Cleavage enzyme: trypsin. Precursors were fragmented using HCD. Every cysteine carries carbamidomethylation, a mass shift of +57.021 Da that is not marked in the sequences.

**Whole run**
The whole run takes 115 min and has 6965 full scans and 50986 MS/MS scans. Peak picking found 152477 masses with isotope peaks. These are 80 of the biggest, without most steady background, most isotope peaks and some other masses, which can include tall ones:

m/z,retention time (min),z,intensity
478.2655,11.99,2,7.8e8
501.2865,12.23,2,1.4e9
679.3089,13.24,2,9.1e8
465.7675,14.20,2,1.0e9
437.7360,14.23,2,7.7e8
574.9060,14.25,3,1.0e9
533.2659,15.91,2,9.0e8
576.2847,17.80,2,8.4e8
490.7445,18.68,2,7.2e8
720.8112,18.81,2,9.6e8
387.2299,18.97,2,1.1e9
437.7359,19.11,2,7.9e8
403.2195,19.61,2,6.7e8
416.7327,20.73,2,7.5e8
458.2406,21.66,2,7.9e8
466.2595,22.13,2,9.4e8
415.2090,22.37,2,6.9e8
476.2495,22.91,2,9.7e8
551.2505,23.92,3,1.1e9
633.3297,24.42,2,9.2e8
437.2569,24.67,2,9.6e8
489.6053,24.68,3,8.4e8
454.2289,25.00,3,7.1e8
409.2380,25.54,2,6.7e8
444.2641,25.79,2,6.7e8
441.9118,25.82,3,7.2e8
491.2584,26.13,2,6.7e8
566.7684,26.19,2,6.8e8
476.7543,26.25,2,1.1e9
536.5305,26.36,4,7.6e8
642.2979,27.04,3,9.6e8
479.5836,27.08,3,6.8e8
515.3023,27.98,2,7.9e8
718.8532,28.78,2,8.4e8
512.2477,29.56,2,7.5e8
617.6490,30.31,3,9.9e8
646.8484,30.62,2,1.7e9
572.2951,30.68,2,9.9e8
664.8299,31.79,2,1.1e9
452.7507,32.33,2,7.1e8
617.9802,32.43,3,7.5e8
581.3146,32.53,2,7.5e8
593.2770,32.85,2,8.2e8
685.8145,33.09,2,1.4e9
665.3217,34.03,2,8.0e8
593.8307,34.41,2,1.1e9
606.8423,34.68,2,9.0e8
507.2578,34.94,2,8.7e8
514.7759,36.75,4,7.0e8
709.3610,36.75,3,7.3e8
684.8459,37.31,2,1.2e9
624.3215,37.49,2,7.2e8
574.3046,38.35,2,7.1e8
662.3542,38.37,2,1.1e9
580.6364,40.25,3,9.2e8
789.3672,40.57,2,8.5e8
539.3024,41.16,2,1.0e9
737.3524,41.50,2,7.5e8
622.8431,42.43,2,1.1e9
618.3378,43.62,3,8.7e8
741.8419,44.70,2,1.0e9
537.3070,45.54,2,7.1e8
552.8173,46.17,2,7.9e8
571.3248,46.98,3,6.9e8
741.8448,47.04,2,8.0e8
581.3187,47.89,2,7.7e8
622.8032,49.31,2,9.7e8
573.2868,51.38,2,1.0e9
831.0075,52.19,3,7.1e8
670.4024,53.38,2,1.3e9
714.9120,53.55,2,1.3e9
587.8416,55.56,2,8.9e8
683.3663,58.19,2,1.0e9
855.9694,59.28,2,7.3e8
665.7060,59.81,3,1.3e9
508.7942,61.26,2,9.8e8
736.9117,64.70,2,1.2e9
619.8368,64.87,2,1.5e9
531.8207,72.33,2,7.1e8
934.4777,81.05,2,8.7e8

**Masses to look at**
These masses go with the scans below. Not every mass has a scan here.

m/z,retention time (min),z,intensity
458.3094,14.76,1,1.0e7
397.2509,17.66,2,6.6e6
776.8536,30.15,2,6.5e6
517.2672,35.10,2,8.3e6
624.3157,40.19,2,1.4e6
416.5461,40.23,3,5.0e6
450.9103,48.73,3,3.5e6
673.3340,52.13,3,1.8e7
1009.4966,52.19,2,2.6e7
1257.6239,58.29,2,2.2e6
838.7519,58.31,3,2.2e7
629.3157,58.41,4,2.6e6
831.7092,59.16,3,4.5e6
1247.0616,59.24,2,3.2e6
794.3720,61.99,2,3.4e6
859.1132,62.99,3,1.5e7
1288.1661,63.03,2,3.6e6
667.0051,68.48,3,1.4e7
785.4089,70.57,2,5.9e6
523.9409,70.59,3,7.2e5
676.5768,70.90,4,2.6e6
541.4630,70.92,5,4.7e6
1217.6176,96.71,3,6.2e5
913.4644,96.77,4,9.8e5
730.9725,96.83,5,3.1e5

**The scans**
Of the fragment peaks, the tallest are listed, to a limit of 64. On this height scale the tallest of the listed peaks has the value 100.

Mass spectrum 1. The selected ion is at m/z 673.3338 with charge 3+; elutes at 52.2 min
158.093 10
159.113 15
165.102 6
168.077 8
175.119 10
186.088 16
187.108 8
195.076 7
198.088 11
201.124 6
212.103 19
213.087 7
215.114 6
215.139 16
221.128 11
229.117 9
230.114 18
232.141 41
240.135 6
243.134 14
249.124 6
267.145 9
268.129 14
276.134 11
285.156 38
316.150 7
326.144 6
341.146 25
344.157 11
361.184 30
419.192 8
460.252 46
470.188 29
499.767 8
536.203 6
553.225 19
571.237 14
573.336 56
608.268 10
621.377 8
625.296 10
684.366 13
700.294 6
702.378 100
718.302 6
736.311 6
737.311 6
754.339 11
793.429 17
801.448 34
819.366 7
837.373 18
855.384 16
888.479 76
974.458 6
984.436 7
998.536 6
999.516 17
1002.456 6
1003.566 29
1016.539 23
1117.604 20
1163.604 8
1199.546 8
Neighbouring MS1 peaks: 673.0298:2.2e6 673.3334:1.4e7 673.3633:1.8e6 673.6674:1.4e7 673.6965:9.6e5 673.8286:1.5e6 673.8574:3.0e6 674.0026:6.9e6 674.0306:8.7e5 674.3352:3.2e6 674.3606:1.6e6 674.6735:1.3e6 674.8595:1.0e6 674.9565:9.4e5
First choice: QGVPNEETFQSVELVEGR
ID confidence: very strong
Explained peaks: [(702.378, "y6"), (888.479, "y8"), (573.336, "y5"), (460.252, "y4"), (232.141, "y2"), (285.156, "b3"), (801.448, "y7"), (361.184, "y3"), (470.188, "internal PNEE"), (341.146, "internal PNE"), (1016.539, "y9"), (212.103, "internal PN"), (837.373, "b8-H2O"), (999.516, "y9-NH3"), (186.088, "b2"), (215.139, "internal EL-CO"), (855.384, "b8"), (159.113, "internal SV-CO"), (243.134, "internal EL"), (268.129, "b3-NH3"), (571.237, "internal PNEET"), (684.366, "y6-H2O"), (276.134, "internal FQ"), (221.128, "internal TF-CO"), (754.339, "b7"), (344.157, "y3-NH3"), (625.296, "b6"), (175.119, "y1"), (158.093, "a2"), (608.268, "b6-NH3"), (229.117, "internal VE"), (267.145, "b3-H2O"), (1163.604, "y10"), (187.108, "internal SV"), (499.767, "y9-H2O^2"), (168.077, "b2-H2O"), (984.436, "b9-H2O"), (316.150, "internal SVE"), (718.302, "internal PNEETF"), (1002.456, "b9"), (737.311, "b7-NH3"), (249.124, "internal TF"), (215.114, "y2-NH3"), (974.458, "a9"), (998.536, "y9-H2O"), (201.124, "internal VE-CO")]

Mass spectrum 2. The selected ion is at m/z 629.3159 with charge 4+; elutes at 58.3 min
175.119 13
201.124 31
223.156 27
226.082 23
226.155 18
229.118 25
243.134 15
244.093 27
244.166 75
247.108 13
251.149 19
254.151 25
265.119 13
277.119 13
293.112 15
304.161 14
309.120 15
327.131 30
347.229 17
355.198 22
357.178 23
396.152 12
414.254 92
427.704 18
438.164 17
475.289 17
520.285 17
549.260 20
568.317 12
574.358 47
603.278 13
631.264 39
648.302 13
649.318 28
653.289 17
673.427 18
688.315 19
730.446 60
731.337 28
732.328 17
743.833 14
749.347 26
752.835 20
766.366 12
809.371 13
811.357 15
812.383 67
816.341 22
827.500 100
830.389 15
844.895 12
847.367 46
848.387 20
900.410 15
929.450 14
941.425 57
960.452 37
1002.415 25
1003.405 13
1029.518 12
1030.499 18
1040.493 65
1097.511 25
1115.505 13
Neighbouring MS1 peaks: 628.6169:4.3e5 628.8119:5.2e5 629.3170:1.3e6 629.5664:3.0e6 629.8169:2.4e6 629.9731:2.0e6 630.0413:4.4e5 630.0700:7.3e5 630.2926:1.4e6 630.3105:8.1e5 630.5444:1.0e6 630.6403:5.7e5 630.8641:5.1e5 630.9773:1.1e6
First choice: ENTEGEYSGIEHEIVPGVVQSIK
ID confidence: strong
Explained peaks: [(827.500, "y8"), (414.254, "y8^2"), (730.446, "y7"), (574.358, "y5"), (327.131, "b3-H2O"), (244.093, "b2"), (254.151, "internal VPG"), (226.082, "b2-H2O"), (673.427, "y6"), (347.229, "y3"), (475.289, "y4"), (396.152, "internal EHE")]

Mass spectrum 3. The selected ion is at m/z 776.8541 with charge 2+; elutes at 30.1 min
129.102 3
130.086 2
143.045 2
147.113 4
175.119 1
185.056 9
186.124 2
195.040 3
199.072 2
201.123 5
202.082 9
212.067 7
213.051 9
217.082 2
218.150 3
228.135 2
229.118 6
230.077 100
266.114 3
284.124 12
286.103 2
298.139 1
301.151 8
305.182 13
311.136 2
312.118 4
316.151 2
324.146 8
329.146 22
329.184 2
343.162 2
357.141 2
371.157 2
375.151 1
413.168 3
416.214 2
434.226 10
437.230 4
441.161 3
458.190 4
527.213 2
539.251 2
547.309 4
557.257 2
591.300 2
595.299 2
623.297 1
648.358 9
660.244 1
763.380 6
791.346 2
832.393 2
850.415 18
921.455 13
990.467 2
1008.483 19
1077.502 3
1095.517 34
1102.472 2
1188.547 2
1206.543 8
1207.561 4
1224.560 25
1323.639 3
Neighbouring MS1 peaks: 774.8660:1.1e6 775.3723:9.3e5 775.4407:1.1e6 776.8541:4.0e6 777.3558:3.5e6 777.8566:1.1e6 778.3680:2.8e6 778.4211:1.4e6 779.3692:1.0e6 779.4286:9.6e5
First choice: DNVESSASDTLESAK
ID confidence: very strong
Explained peaks: [(230.077, "b2"), (1095.517, "y11"), (1224.560, "y12"), (329.146, "b3"), (1008.483, "y10"), (850.415, "y8"), (305.182, "y3"), (921.455, "y9"), (434.226, "y4"), (202.082, "a2"), (648.358, "y6"), (213.051, "b2-NH3"), (1206.543, "y12-H2O"), (301.151, "a3"), (212.067, "b2-H2O"), (229.118, "internal VE"), (763.380, "y7"), (201.123, "y2-NH3"), (458.190, "b4"), (147.113, "y1"), (312.118, "b3-NH3"), (547.309, "y5"), (441.161, "b4-NH3"), (1077.502, "y11-H2O"), (1323.639, "y13"), (218.150, "y2"), (129.102, "y1-H2O"), (311.136, "b3-H2O"), (416.214, "y4-H2O"), (990.467, "y10-H2O"), (316.151, "internal VES"), (539.251, "y11-H2O^2"), (217.082, "internal ES"), (130.086, "y1-NH3"), (343.162, "internal NVE"), (199.072, "internal ES-H2O"), (527.213, "b5-H2O"), (375.151, "internal ESSA"), (298.139, "internal VES-H2O")]

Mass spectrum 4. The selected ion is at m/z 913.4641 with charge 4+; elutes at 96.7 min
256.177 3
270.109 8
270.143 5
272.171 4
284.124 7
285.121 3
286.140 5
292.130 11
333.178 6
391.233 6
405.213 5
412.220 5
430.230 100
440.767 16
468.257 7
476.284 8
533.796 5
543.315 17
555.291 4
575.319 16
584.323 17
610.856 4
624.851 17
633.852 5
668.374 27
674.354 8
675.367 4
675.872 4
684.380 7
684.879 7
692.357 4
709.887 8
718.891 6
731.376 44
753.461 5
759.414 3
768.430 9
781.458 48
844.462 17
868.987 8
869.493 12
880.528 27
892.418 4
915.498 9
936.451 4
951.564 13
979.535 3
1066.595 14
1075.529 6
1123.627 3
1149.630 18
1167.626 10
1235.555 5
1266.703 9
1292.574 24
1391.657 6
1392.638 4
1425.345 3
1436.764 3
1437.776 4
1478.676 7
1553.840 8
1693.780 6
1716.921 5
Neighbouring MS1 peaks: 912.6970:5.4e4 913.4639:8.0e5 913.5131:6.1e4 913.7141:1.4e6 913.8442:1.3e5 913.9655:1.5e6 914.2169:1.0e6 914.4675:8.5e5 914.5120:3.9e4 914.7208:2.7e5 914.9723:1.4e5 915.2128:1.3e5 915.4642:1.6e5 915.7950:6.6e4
First choice: RVPDSLIVADTVTSVYQISQSVGCCAIGMIPDAK
ID confidence: very strong
Explained peaks: [(430.230, "y4"), (781.458, "b7"), (731.376, "y7"), (880.528, "b8"), (668.374, "b6"), (1292.574, "y12"), (1149.630, "b11-H2O"), (624.851, "b12-H2O^2"), (543.315, "y5"), (584.323, "b11^2"), (844.462, "y8"), (440.767, "b8^2"), (575.319, "b11-H2O^2"), (1066.595, "b10"), (951.564, "b9"), (292.130, "internal YQ"), (768.430, "b15-H2O^2"), (915.498, "y9"), (1266.703, "b12"), (674.354, "y6"), (476.284, "b9^2"), (1478.676, "y14"), (468.257, "b4"), (684.879, "b13^2 13C"), (284.124, "internal PDA"), (684.380, "b13^2"), (1693.780, "y16"), (718.891, "b14-H2O^2"), (1075.529, "y10"), (391.233, "b7^2"), (333.178, "y3"), (1391.657, "y13"), (405.213, "internal YQI"), (1716.921, "b16"), (286.140, "internal VAD"), (753.461, "a7"), (412.220, "y4-H2O"), (1235.555, "y11"), (533.796, "b10^2"), (633.852, "b12^2"), (555.291, "b5"), (675.872, "b13-NH3^2"), (1437.776, "b14-H2O 13C"), (256.177, "b2"), (1436.764, "b14-H2O"), (979.535, "b18^2")]

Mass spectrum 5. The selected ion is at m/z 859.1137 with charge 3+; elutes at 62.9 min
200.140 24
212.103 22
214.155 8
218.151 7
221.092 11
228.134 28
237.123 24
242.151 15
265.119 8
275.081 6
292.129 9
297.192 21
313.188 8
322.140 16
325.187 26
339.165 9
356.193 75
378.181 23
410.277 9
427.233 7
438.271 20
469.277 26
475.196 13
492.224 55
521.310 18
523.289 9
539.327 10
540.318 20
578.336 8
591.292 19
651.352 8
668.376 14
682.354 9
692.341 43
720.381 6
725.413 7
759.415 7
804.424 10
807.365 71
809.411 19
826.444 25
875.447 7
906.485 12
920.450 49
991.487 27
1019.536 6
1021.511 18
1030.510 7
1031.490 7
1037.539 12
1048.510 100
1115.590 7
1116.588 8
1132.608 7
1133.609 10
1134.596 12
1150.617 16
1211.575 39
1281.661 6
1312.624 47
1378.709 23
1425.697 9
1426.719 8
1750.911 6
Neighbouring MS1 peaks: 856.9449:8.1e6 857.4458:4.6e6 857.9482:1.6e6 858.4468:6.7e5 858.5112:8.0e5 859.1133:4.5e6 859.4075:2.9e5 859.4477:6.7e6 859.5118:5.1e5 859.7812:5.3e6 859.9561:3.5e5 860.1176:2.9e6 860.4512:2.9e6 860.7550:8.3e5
First choice: NLQIAQGTPGGLITYGAIDTVNCAK
ID confidence: very strong
Explained peaks: [(1048.510, "y10"), (356.193, "b3"), (807.365, "y7"), (492.224, "y4"), (920.450, "y8"), (1312.624, "y12"), (692.341, "y6"), (1211.575, "y11"), (228.134, "b2"), (991.487, "y9"), (325.187, "internal PGGL"), (469.277, "b4"), (826.444, "b8"), (200.140, "a2"), (237.123, "internal TY-CO"), (378.181, "y3"), (212.103, "internal PGG"), (540.318, "b5"), (438.271, "internal PGGLI"), (809.411, "b8-NH3"), (591.292, "y5"), (1150.617, "b12"), (322.140, "internal TYG"), (242.151, "internal LQ"), (668.376, "b6"), (475.196, "y4-NH3"), (1037.539, "b11"), (221.092, "internal YG"), (1133.609, "b12-H2O 13C"), (339.165, "b3-NH3"), (1425.697, "y13"), (292.129, "internal YGA"), (523.289, "b5-NH3"), (313.188, "internal QIA"), (651.352, "b6-NH3"), (265.119, "internal TY"), (214.155, "internal LQ-CO"), (1132.608, "b12-H2O"), (875.447, "y17^2"), (1031.490, "y10-NH3"), (218.151, "y2"), (1019.536, "b11-H2O"), (275.081, "internal NC")]

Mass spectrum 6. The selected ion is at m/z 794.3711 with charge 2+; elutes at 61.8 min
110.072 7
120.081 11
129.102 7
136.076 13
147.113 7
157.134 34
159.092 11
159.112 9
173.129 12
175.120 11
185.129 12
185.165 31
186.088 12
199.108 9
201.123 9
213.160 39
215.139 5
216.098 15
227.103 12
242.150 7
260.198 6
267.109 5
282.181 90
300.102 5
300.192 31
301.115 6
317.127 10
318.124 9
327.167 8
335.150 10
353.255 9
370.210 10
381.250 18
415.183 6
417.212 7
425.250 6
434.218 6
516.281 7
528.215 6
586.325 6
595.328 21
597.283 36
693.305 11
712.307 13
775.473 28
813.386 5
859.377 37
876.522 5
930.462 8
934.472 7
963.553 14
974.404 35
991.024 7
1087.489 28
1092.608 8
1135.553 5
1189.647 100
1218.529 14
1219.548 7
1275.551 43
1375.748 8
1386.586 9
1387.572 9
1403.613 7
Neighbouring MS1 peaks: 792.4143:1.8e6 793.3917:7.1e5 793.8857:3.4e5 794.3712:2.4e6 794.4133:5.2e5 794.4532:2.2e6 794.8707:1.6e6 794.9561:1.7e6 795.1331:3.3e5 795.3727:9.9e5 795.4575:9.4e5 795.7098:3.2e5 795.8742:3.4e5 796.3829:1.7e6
First choice: AIQGMLDFDYVCR
ID confidence: very strong
Explained peaks: [(1275.551, "y10"), (859.377, "y6"), (597.283, "y4"), (974.404, "y7"), (157.134, "a2"), (1087.489, "y8"), (1218.529, "y9"), (712.307, "y5"), (136.076, "Y immonium"), (185.129, "b2"), (175.120, "y1"), (693.305, "y11-H2O^2"), (120.081, "F immonium"), (317.127, "internal QGM"), (370.210, "b4"), (335.150, "y2"), (1386.586, "y11-NH3"), (318.124, "y2-NH3"), (1403.613, "y11"), (434.218, "y3")]
Another precursor seems to contribute: VLSVPESTPFTAVLK/2 at m/z 794.45, with y1 147.113, b2 213.160, y2 260.198, b3 300.192, y7 775.473, y8 876.522, y9 963.553, y11 1189.647, y13 1375.748

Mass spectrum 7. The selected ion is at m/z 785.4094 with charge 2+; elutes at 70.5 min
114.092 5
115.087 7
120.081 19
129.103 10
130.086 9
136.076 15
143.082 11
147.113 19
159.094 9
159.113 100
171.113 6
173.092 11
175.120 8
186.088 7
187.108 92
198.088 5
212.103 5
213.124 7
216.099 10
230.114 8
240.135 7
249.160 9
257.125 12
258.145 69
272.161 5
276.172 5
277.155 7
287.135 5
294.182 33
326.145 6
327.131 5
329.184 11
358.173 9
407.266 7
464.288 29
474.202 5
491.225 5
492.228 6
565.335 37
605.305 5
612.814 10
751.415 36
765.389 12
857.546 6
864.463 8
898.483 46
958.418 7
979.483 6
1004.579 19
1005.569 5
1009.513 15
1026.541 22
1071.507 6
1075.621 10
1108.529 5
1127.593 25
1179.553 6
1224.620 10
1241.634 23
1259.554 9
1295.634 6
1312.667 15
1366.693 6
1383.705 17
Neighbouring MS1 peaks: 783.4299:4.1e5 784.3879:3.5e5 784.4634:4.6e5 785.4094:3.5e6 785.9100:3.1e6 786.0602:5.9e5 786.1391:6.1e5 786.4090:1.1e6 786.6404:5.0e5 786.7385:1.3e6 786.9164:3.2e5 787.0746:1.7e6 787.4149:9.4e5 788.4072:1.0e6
First choice: SVAANTQFWTGLFK
ID confidence: very strong
Explained peaks: [(159.113, "a2"), (187.108, "b2"), (258.145, "b3"), (898.483, "y7"), (565.335, "y5"), (751.415, "y6"), (294.182, "y2"), (464.288, "y4"), (1127.593, "y9"), (1241.634, "y10"), (1026.541, "y8"), (120.081, "F immonium"), (147.113, "y1"), (1383.705, "y12"), (1312.667, "y11"), (1009.513, "y8-NH3"), (257.125, "internal AAN"), (329.184, "b4"), (143.082, "internal AA"), (216.099, "internal NT"), (129.103, "y1-H2O"), (130.086, "y1-NH3"), (159.094, "W immonium"), (358.173, "internal AANT"), (230.114, "internal TQ"), (186.088, "internal AN"), (277.155, "y2-NH3"), (240.135, "b3-H2O"), (115.087, "internal AA-CO"), (407.266, "y3"), (1366.693, "y12-NH3"), (492.228, "internal FWTG"), (171.113, "internal VA"), (1295.634, "y11-NH3"), (198.088, "internal NT-H2O"), (491.225, "internal NTQF"), (287.135, "internal ANT"), (272.161, "internal TGL"), (212.103, "internal TQ-H2O"), (276.172, "y2-H2O")]

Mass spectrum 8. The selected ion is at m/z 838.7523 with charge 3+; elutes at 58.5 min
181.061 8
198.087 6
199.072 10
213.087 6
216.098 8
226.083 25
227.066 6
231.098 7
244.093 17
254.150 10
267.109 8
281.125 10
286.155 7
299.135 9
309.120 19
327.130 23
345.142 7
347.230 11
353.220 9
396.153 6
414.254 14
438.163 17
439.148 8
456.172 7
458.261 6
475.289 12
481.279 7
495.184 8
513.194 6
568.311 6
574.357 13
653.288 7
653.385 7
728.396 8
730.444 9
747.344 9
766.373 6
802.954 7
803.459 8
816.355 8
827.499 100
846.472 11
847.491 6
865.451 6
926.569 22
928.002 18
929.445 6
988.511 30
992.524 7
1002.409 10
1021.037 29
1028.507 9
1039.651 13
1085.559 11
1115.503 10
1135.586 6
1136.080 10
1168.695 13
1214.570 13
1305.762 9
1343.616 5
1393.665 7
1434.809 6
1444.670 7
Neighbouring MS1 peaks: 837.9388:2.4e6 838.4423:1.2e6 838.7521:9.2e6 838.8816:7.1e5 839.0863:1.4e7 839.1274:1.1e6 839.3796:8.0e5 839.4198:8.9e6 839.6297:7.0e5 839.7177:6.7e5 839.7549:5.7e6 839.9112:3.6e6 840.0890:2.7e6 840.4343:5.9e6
The same neutral mass as scan 2, in a different charge state and at about the same time. Shared peaks include scan 2's b2, y3, y4, y5, y7, y8 and y8^2.
First choice: ENTEGEYSGIEHEIVPGVVQSIK
ID confidence: very strong
Explained peaks: [(827.499, "y8"), (1021.037, "y19^2"), (226.083, "b2-H2O"), (327.130, "b3-H2O"), (926.569, "y9"), (928.002, "y17^2"), (244.093, "b2"), (414.254, "y8^2"), (574.357, "y5"), (1168.695, "y11"), (1039.651, "y10"), (475.289, "y4"), (846.472, "y16^2"), (1085.559, "y20^2"), (347.230, "y3"), (1136.080, "y21^2"), (254.150, "internal VPG"), (1305.762, "y12"), (730.444, "y7"), (353.220, "internal VPGV"), (267.109, "internal EH"), (216.098, "a2"), (803.459, "y15^2 13C"), (481.279, "internal PGVVQ"), (653.385, "y12^2"), (992.524, "y18^2"), (231.098, "internal TE"), (456.172, "b4-H2O"), (345.142, "b3"), (802.954, "y15^2"), (568.311, "internal PGVVQS"), (227.066, "b2-NH3"), (458.261, "y4-NH3"), (513.194, "b5-H2O"), (1434.809, "y13"), (396.153, "internal EHE"), (213.087, "internal TE-H2O")]

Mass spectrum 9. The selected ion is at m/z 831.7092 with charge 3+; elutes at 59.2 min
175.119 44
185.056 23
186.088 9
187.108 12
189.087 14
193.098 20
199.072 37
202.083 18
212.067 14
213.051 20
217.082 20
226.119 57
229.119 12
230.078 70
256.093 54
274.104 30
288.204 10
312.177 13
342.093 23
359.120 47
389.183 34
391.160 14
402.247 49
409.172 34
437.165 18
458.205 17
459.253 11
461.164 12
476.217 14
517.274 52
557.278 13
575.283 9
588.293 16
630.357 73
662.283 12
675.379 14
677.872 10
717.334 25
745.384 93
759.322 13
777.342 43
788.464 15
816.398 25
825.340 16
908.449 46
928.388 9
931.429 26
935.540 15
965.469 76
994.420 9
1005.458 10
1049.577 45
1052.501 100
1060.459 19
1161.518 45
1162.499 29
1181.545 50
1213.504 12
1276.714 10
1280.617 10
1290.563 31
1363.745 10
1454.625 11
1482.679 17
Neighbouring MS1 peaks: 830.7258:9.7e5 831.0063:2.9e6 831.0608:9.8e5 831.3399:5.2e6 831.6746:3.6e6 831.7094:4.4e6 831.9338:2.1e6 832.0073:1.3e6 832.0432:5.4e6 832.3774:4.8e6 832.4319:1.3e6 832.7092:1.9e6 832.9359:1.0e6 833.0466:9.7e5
First choice: DTGYPQYSVSDVESGYDIDNIR
ID confidence: very strong
Explained peaks: [(1052.501, "y9"), (745.384, "y6"), (965.469, "y8"), (630.357, "y5"), (226.119, "internal PQ"), (256.093, "b3-H2O"), (517.274, "y4"), (1181.545, "y10"), (402.247, "y3"), (908.449, "y7"), (175.119, "y1"), (199.072, "b2-H2O"), (409.172, "a4"), (389.183, "internal YPQ"), (274.104, "b3"), (217.082, "b2"), (437.165, "b4"), (1482.679, "y13"), (825.340, "b7"), (476.217, "internal PQYS"), (189.087, "a2"), (229.119, "internal VE"), (662.283, "b6"), (187.108, "internal SV"), (1213.504, "b11"), (1280.617, "y11"), (288.204, "y2"), (575.283, "internal PQYSV"), (994.420, "b9-NH3")]
Another precursor seems to contribute: DNEFMTADNYETEDVEEFHR/3 at m/z 831.01, with b2 230.078, y2 312.177, b3 359.120, y4 588.293, y5 717.334, y6 816.398, y7 931.429, y9 1161.518, y10 1290.563

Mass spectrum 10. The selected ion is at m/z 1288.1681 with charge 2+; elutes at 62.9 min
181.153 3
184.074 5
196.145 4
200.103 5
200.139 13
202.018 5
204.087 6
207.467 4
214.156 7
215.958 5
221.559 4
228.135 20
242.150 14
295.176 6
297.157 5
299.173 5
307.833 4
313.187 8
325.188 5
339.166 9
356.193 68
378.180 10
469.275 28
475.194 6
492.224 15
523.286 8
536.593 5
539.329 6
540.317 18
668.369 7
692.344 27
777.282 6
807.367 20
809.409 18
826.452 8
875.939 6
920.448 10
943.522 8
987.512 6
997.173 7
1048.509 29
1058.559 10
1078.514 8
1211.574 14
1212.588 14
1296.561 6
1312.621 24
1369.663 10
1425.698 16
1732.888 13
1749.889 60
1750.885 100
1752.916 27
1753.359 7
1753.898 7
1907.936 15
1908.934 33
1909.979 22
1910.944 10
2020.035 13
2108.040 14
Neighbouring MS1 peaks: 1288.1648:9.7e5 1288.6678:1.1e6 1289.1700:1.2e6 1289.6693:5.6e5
Same neutral mass as scan 5, in a different charge state and at about the same time. Recurring here: that scan's y4, y6, y7, y8, y10, y11, y12 and y13.
First choice: NLQIAQGTPGGLITYGAIDTVNCAK
ID confidence: very strong
Explained peaks: [(1750.885, "y17 13C"), (356.193, "b3"), (1749.889, "y17"), (1908.934, "y19 13C"), (1048.509, "y10"), (469.275, "b4"), (692.344, "y6"), (1312.621, "y12"), (228.135, "b2"), (807.367, "y7"), (809.409, "b8-NH3"), (540.317, "b5"), (1425.698, "y13"), (492.224, "y4"), (1907.936, "y19"), (1212.588, "y11 13C"), (1211.574, "y11"), (242.150, "internal LQ"), (1732.888, "y17-NH3"), (200.139, "a2"), (378.180, "y3"), (920.448, "y8"), (339.166, "b3-NH3"), (826.452, "b8"), (313.187, "internal QIA"), (523.286, "b5-NH3"), (668.369, "b6"), (214.156, "internal LQ-CO"), (475.194, "y4-NH3"), (325.188, "internal PGGL"), (200.103, "internal AQ")]

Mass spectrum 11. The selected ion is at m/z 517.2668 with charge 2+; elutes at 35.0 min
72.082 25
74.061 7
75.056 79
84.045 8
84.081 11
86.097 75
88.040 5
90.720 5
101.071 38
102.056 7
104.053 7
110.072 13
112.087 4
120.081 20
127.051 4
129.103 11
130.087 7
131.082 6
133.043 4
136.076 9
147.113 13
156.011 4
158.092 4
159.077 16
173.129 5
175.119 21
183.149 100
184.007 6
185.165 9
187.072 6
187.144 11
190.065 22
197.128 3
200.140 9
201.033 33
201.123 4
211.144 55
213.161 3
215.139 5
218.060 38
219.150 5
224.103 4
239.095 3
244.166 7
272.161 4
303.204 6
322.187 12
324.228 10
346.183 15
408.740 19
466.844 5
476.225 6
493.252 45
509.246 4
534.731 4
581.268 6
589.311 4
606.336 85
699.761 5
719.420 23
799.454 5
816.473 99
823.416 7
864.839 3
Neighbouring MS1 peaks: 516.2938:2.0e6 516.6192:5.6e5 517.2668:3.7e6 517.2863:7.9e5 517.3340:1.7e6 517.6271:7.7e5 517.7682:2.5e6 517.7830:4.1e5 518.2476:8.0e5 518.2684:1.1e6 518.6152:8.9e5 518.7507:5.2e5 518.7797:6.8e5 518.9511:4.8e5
First choice: GCPIIFGNR
ID confidence: very strong
Explained peaks: [(183.149, "internal PI-CO"), (816.473, "y7"), (606.336, "y5"), (86.097, "L/I immonium"), (211.144, "internal PI"), (493.252, "y4"), (218.060, "b2"), (719.420, "y6"), (190.065, "a2"), (175.119, "y1"), (120.081, "F immonium"), (408.740, "y7^2"), (346.183, "y3"), (324.228, "internal PII"), (476.225, "y4-NH3"), (799.454, "y7-NH3"), (158.092, "y1-NH3"), (112.087, "R-NH3 immonium"), (133.043, "C(cam) immonium"), (589.311, "y5-NH3")]

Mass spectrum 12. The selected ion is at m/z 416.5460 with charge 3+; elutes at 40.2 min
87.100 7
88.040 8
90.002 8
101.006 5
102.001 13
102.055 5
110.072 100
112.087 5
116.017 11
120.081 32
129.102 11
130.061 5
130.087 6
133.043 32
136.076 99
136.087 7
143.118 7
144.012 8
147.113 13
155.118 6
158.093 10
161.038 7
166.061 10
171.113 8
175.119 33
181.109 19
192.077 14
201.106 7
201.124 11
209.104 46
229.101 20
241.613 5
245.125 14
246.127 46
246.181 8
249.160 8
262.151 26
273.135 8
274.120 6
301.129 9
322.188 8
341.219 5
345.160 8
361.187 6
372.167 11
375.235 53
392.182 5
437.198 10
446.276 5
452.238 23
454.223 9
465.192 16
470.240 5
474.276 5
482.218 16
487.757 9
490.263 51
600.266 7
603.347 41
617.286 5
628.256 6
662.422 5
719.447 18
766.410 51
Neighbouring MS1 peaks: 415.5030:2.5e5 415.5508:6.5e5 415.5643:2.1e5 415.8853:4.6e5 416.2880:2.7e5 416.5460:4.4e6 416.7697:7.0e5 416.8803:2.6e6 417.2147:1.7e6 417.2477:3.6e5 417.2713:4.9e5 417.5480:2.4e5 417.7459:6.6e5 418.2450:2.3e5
First choice: CLAHYLDLSR
ID confidence: very strong
Explained peaks: [(110.072, "H immonium"), (136.076, "Y immonium"), (375.235, "y3"), (766.410, "y6"), (490.263, "y4"), (246.127, "a2"), (209.104, "internal AH"), (603.347, "y5"), (175.119, "y1"), (133.043, "a1"), (262.151, "y2"), (452.238, "y7^2"), (181.109, "internal AH-CO"), (482.218, "b4"), (245.125, "y2-NH3"), (372.167, "internal AHY"), (201.124, "internal LS"), (158.093, "y1-NH3"), (437.198, "b7^2"), (454.223, "a4"), (301.129, "internal HY"), (487.757, "y8^2"), (322.188, "internal LAH"), (88.040, "D immonium"), (273.135, "internal HY-CO"), (345.160, "b3"), (274.120, "b2"), (392.182, "internal YLD"), (241.613, "b4^2"), (112.087, "R-NH3 immonium")]

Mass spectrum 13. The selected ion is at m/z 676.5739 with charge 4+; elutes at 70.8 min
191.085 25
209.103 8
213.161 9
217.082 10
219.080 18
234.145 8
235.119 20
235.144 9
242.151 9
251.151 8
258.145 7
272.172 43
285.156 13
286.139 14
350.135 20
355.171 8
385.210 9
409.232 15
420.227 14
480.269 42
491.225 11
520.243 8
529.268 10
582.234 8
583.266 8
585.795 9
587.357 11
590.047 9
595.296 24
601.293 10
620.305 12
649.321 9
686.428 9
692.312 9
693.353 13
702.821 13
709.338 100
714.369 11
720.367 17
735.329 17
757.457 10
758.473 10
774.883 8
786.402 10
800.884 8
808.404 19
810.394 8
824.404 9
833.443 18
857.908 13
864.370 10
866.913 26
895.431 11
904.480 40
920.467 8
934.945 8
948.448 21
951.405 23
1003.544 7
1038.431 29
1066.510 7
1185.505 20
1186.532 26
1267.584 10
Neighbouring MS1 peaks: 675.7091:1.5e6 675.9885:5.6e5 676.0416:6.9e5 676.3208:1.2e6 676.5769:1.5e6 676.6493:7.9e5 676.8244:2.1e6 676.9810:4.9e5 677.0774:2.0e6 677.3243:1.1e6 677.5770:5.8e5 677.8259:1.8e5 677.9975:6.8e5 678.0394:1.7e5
First choice: SMEPHIEQIMAHITNYVNDAHPR
ID confidence: very strong
Explained peaks: [(709.338, "y6"), (272.172, "y2"), (480.269, "y4"), (866.913, "b15^2"), (191.085, "a2"), (595.296, "y5"), (948.448, "b16^2"), (235.119, "internal PH"), (808.404, "y7"), (219.080, "b2"), (409.232, "y3"), (702.821, "b12^2"), (857.908, "b15-H2O^2"), (491.225, "internal NYVN"), (1267.584, "b11"), (242.151, "internal QI"), (692.312, "y6-NH3"), (355.171, "y6^2"), (800.884, "b14-H2O^2"), (582.234, "b5"), (209.103, "internal AH"), (251.151, "internal HI")]

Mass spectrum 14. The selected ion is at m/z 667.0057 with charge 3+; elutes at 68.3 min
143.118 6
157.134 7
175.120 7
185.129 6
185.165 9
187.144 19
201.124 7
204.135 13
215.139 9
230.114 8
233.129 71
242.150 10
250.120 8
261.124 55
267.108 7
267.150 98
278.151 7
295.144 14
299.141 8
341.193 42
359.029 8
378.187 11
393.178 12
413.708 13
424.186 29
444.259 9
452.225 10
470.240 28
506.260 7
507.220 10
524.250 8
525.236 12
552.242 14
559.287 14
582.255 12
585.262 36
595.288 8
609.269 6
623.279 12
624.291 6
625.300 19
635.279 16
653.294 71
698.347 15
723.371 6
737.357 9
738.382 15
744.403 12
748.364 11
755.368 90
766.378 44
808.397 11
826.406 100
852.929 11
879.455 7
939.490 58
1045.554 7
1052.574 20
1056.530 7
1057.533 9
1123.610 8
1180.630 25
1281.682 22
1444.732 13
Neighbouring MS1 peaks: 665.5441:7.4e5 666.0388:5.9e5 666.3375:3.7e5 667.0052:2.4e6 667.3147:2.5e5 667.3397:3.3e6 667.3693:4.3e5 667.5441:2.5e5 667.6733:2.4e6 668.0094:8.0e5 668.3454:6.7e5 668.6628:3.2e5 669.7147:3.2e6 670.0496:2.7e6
First choice: FFPYYTGAILAGIDEHGK
ID confidence: very strong
Explained peaks: [(826.406, "y8"), (267.150, "a2"), (755.368, "y7"), (233.129, "internal PY-CO"), (653.294, "internal PYYTGA"), (939.490, "y9"), (261.124, "internal PY"), (341.193, "y3"), (585.262, "y5"), (424.186, "internal PYY"), (470.240, "y4"), (1180.630, "y12"), (1281.682, "y13"), (1052.574, "y10"), (698.347, "y6"), (295.144, "b2"), (1444.732, "y14"), (413.708, "y8^2"), (204.135, "y2"), (525.236, "internal PYYT"), (393.178, "internal YTGA"), (582.255, "internal PYYTG"), (808.397, "y8-H2O"), (852.929, "y16^2"), (378.187, "y7^2"), (452.225, "y4-H2O"), (242.150, "internal GAI"), (737.357, "y7-H2O"), (1123.610, "y11"), (230.114, "internal TGA"), (157.134, "internal AI-CO"), (267.108, "internal EH"), (185.129, "internal AI")]

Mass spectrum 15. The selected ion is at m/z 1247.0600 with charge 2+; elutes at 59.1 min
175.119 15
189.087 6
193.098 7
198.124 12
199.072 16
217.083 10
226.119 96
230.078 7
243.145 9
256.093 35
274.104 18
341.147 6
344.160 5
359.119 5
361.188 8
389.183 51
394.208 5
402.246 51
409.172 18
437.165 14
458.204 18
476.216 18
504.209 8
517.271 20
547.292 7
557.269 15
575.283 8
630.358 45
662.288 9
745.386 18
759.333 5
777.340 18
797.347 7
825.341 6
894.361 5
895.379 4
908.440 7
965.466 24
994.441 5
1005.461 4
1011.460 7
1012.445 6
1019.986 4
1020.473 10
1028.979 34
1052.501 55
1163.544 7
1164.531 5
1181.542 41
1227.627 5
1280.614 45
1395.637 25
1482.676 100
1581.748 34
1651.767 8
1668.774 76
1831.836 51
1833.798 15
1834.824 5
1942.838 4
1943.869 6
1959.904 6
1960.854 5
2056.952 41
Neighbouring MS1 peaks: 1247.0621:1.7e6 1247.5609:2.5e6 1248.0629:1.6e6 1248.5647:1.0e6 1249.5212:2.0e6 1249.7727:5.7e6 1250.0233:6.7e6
Same neutral mass as scan 9, at another charge and at about the same time. Recurring here: scan 9's y5, y6, y7, y8, y9, y10, y11 and y13.
First choice: DTGYPQYSVSDVESGYDIDNIR
ID confidence: very strong
Explained peaks: [(1482.676, "y13"), (226.119, "internal PQ"), (1668.774, "y15"), (1052.501, "y9"), (402.246, "y3"), (1831.836, "y16"), (389.183, "internal YPQ"), (1280.614, "y11"), (630.358, "y5"), (2056.952, "y18"), (1181.542, "y10"), (256.093, "b3-H2O"), (1028.979, "y18^2"), (1581.748, "y14"), (1395.637, "y12"), (965.466, "y8"), (517.271, "y4"), (745.386, "y6"), (409.172, "a4"), (476.216, "internal PQYS"), (274.104, "b3"), (199.072, "b2-H2O"), (175.119, "y1"), (437.165, "b4"), (198.124, "internal PQ-CO"), (1020.473, "y18-NH3^2"), (217.083, "b2"), (575.283, "internal PQYSV"), (908.440, "y7"), (230.078, "internal DN"), (797.347, "a7"), (1163.544, "y10-H2O"), (1959.904, "y17"), (825.341, "b7"), (189.087, "a2"), (1164.531, "y10-NH3"), (894.361, "b8-H2O"), (1019.986, "y18-H2O^2")]

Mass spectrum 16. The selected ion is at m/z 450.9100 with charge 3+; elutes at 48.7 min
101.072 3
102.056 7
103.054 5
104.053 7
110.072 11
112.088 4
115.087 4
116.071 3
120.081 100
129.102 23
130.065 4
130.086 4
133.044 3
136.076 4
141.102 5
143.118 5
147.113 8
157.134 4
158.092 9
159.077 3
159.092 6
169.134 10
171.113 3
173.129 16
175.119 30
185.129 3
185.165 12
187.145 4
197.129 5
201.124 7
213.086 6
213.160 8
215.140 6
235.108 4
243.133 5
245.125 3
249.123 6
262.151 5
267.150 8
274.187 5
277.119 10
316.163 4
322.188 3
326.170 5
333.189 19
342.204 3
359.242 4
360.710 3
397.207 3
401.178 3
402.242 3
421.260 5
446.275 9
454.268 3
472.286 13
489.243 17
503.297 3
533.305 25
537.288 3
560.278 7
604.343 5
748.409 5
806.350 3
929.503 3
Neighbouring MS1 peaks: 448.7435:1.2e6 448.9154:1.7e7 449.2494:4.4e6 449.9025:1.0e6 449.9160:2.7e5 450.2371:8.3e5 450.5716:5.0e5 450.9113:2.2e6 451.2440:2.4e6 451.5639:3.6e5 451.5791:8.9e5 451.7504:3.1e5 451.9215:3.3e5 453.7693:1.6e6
First choice: PVLADTNHQISR
ID confidence: weak
Explained peaks: [(175.119, "y1"), (110.072, "H immonium"), (169.134, "a2"), (158.092, "y1-NH3"), (197.129, "b2"), (262.151, "y2"), (112.088, "R-NH3 immonium"), (503.297, "y4"), (245.125, "y2-NH3"), (101.072, "Q immonium")]

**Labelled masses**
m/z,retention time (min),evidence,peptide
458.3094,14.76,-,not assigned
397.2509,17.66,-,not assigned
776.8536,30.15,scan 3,DNVESSASDTLESAK
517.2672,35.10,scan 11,GCPIIFGNR
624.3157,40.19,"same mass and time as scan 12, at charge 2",CLAHYLDLSR
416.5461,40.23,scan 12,CLAHYLDLSR
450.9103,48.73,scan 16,PVLADTNHQISR (uncertain)
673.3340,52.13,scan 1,QGVPNEETFQSVELVEGR
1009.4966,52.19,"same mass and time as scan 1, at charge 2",QGVPNEETFQSVELVEGR
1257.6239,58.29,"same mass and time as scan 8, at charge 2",ENTEGEYSGIEHEIVPGVVQSIK
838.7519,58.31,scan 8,ENTEGEYSGIEHEIVPGVVQSIK
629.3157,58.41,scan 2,ENTEGEYSGIEHEIVPGVVQSIK
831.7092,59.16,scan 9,DTGYPQYSVSDVESGYDIDNIR
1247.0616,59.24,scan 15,DTGYPQYSVSDVESGYDIDNIR
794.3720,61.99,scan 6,AIQGMLDFDYVCR
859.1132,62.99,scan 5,NLQIAQGTPGGLITYGAIDTVNCAK
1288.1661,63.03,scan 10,NLQIAQGTPGGLITYGAIDTVNCAK
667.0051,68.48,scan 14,FFPYYTGAILAGIDEHGK
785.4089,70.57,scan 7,SVAANTQFWTGLFK
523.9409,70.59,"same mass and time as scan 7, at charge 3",SVAANTQFWTGLFK
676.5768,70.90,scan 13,SMEPHIEQIMAHITNYVNDAHPR
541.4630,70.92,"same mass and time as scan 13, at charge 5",SMEPHIEQIMAHITNYVNDAHPR
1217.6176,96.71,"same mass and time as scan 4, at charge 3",RVPDSLIVADTVTSVYQISQSVGCCAIGMIPDAK
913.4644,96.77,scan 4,RVPDSLIVADTVTSVYQISQSVGCCAIGMIPDAK
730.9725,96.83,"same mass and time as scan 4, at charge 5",RVPDSLIVADTVTSVYQISQSVGCCAIGMIPDAK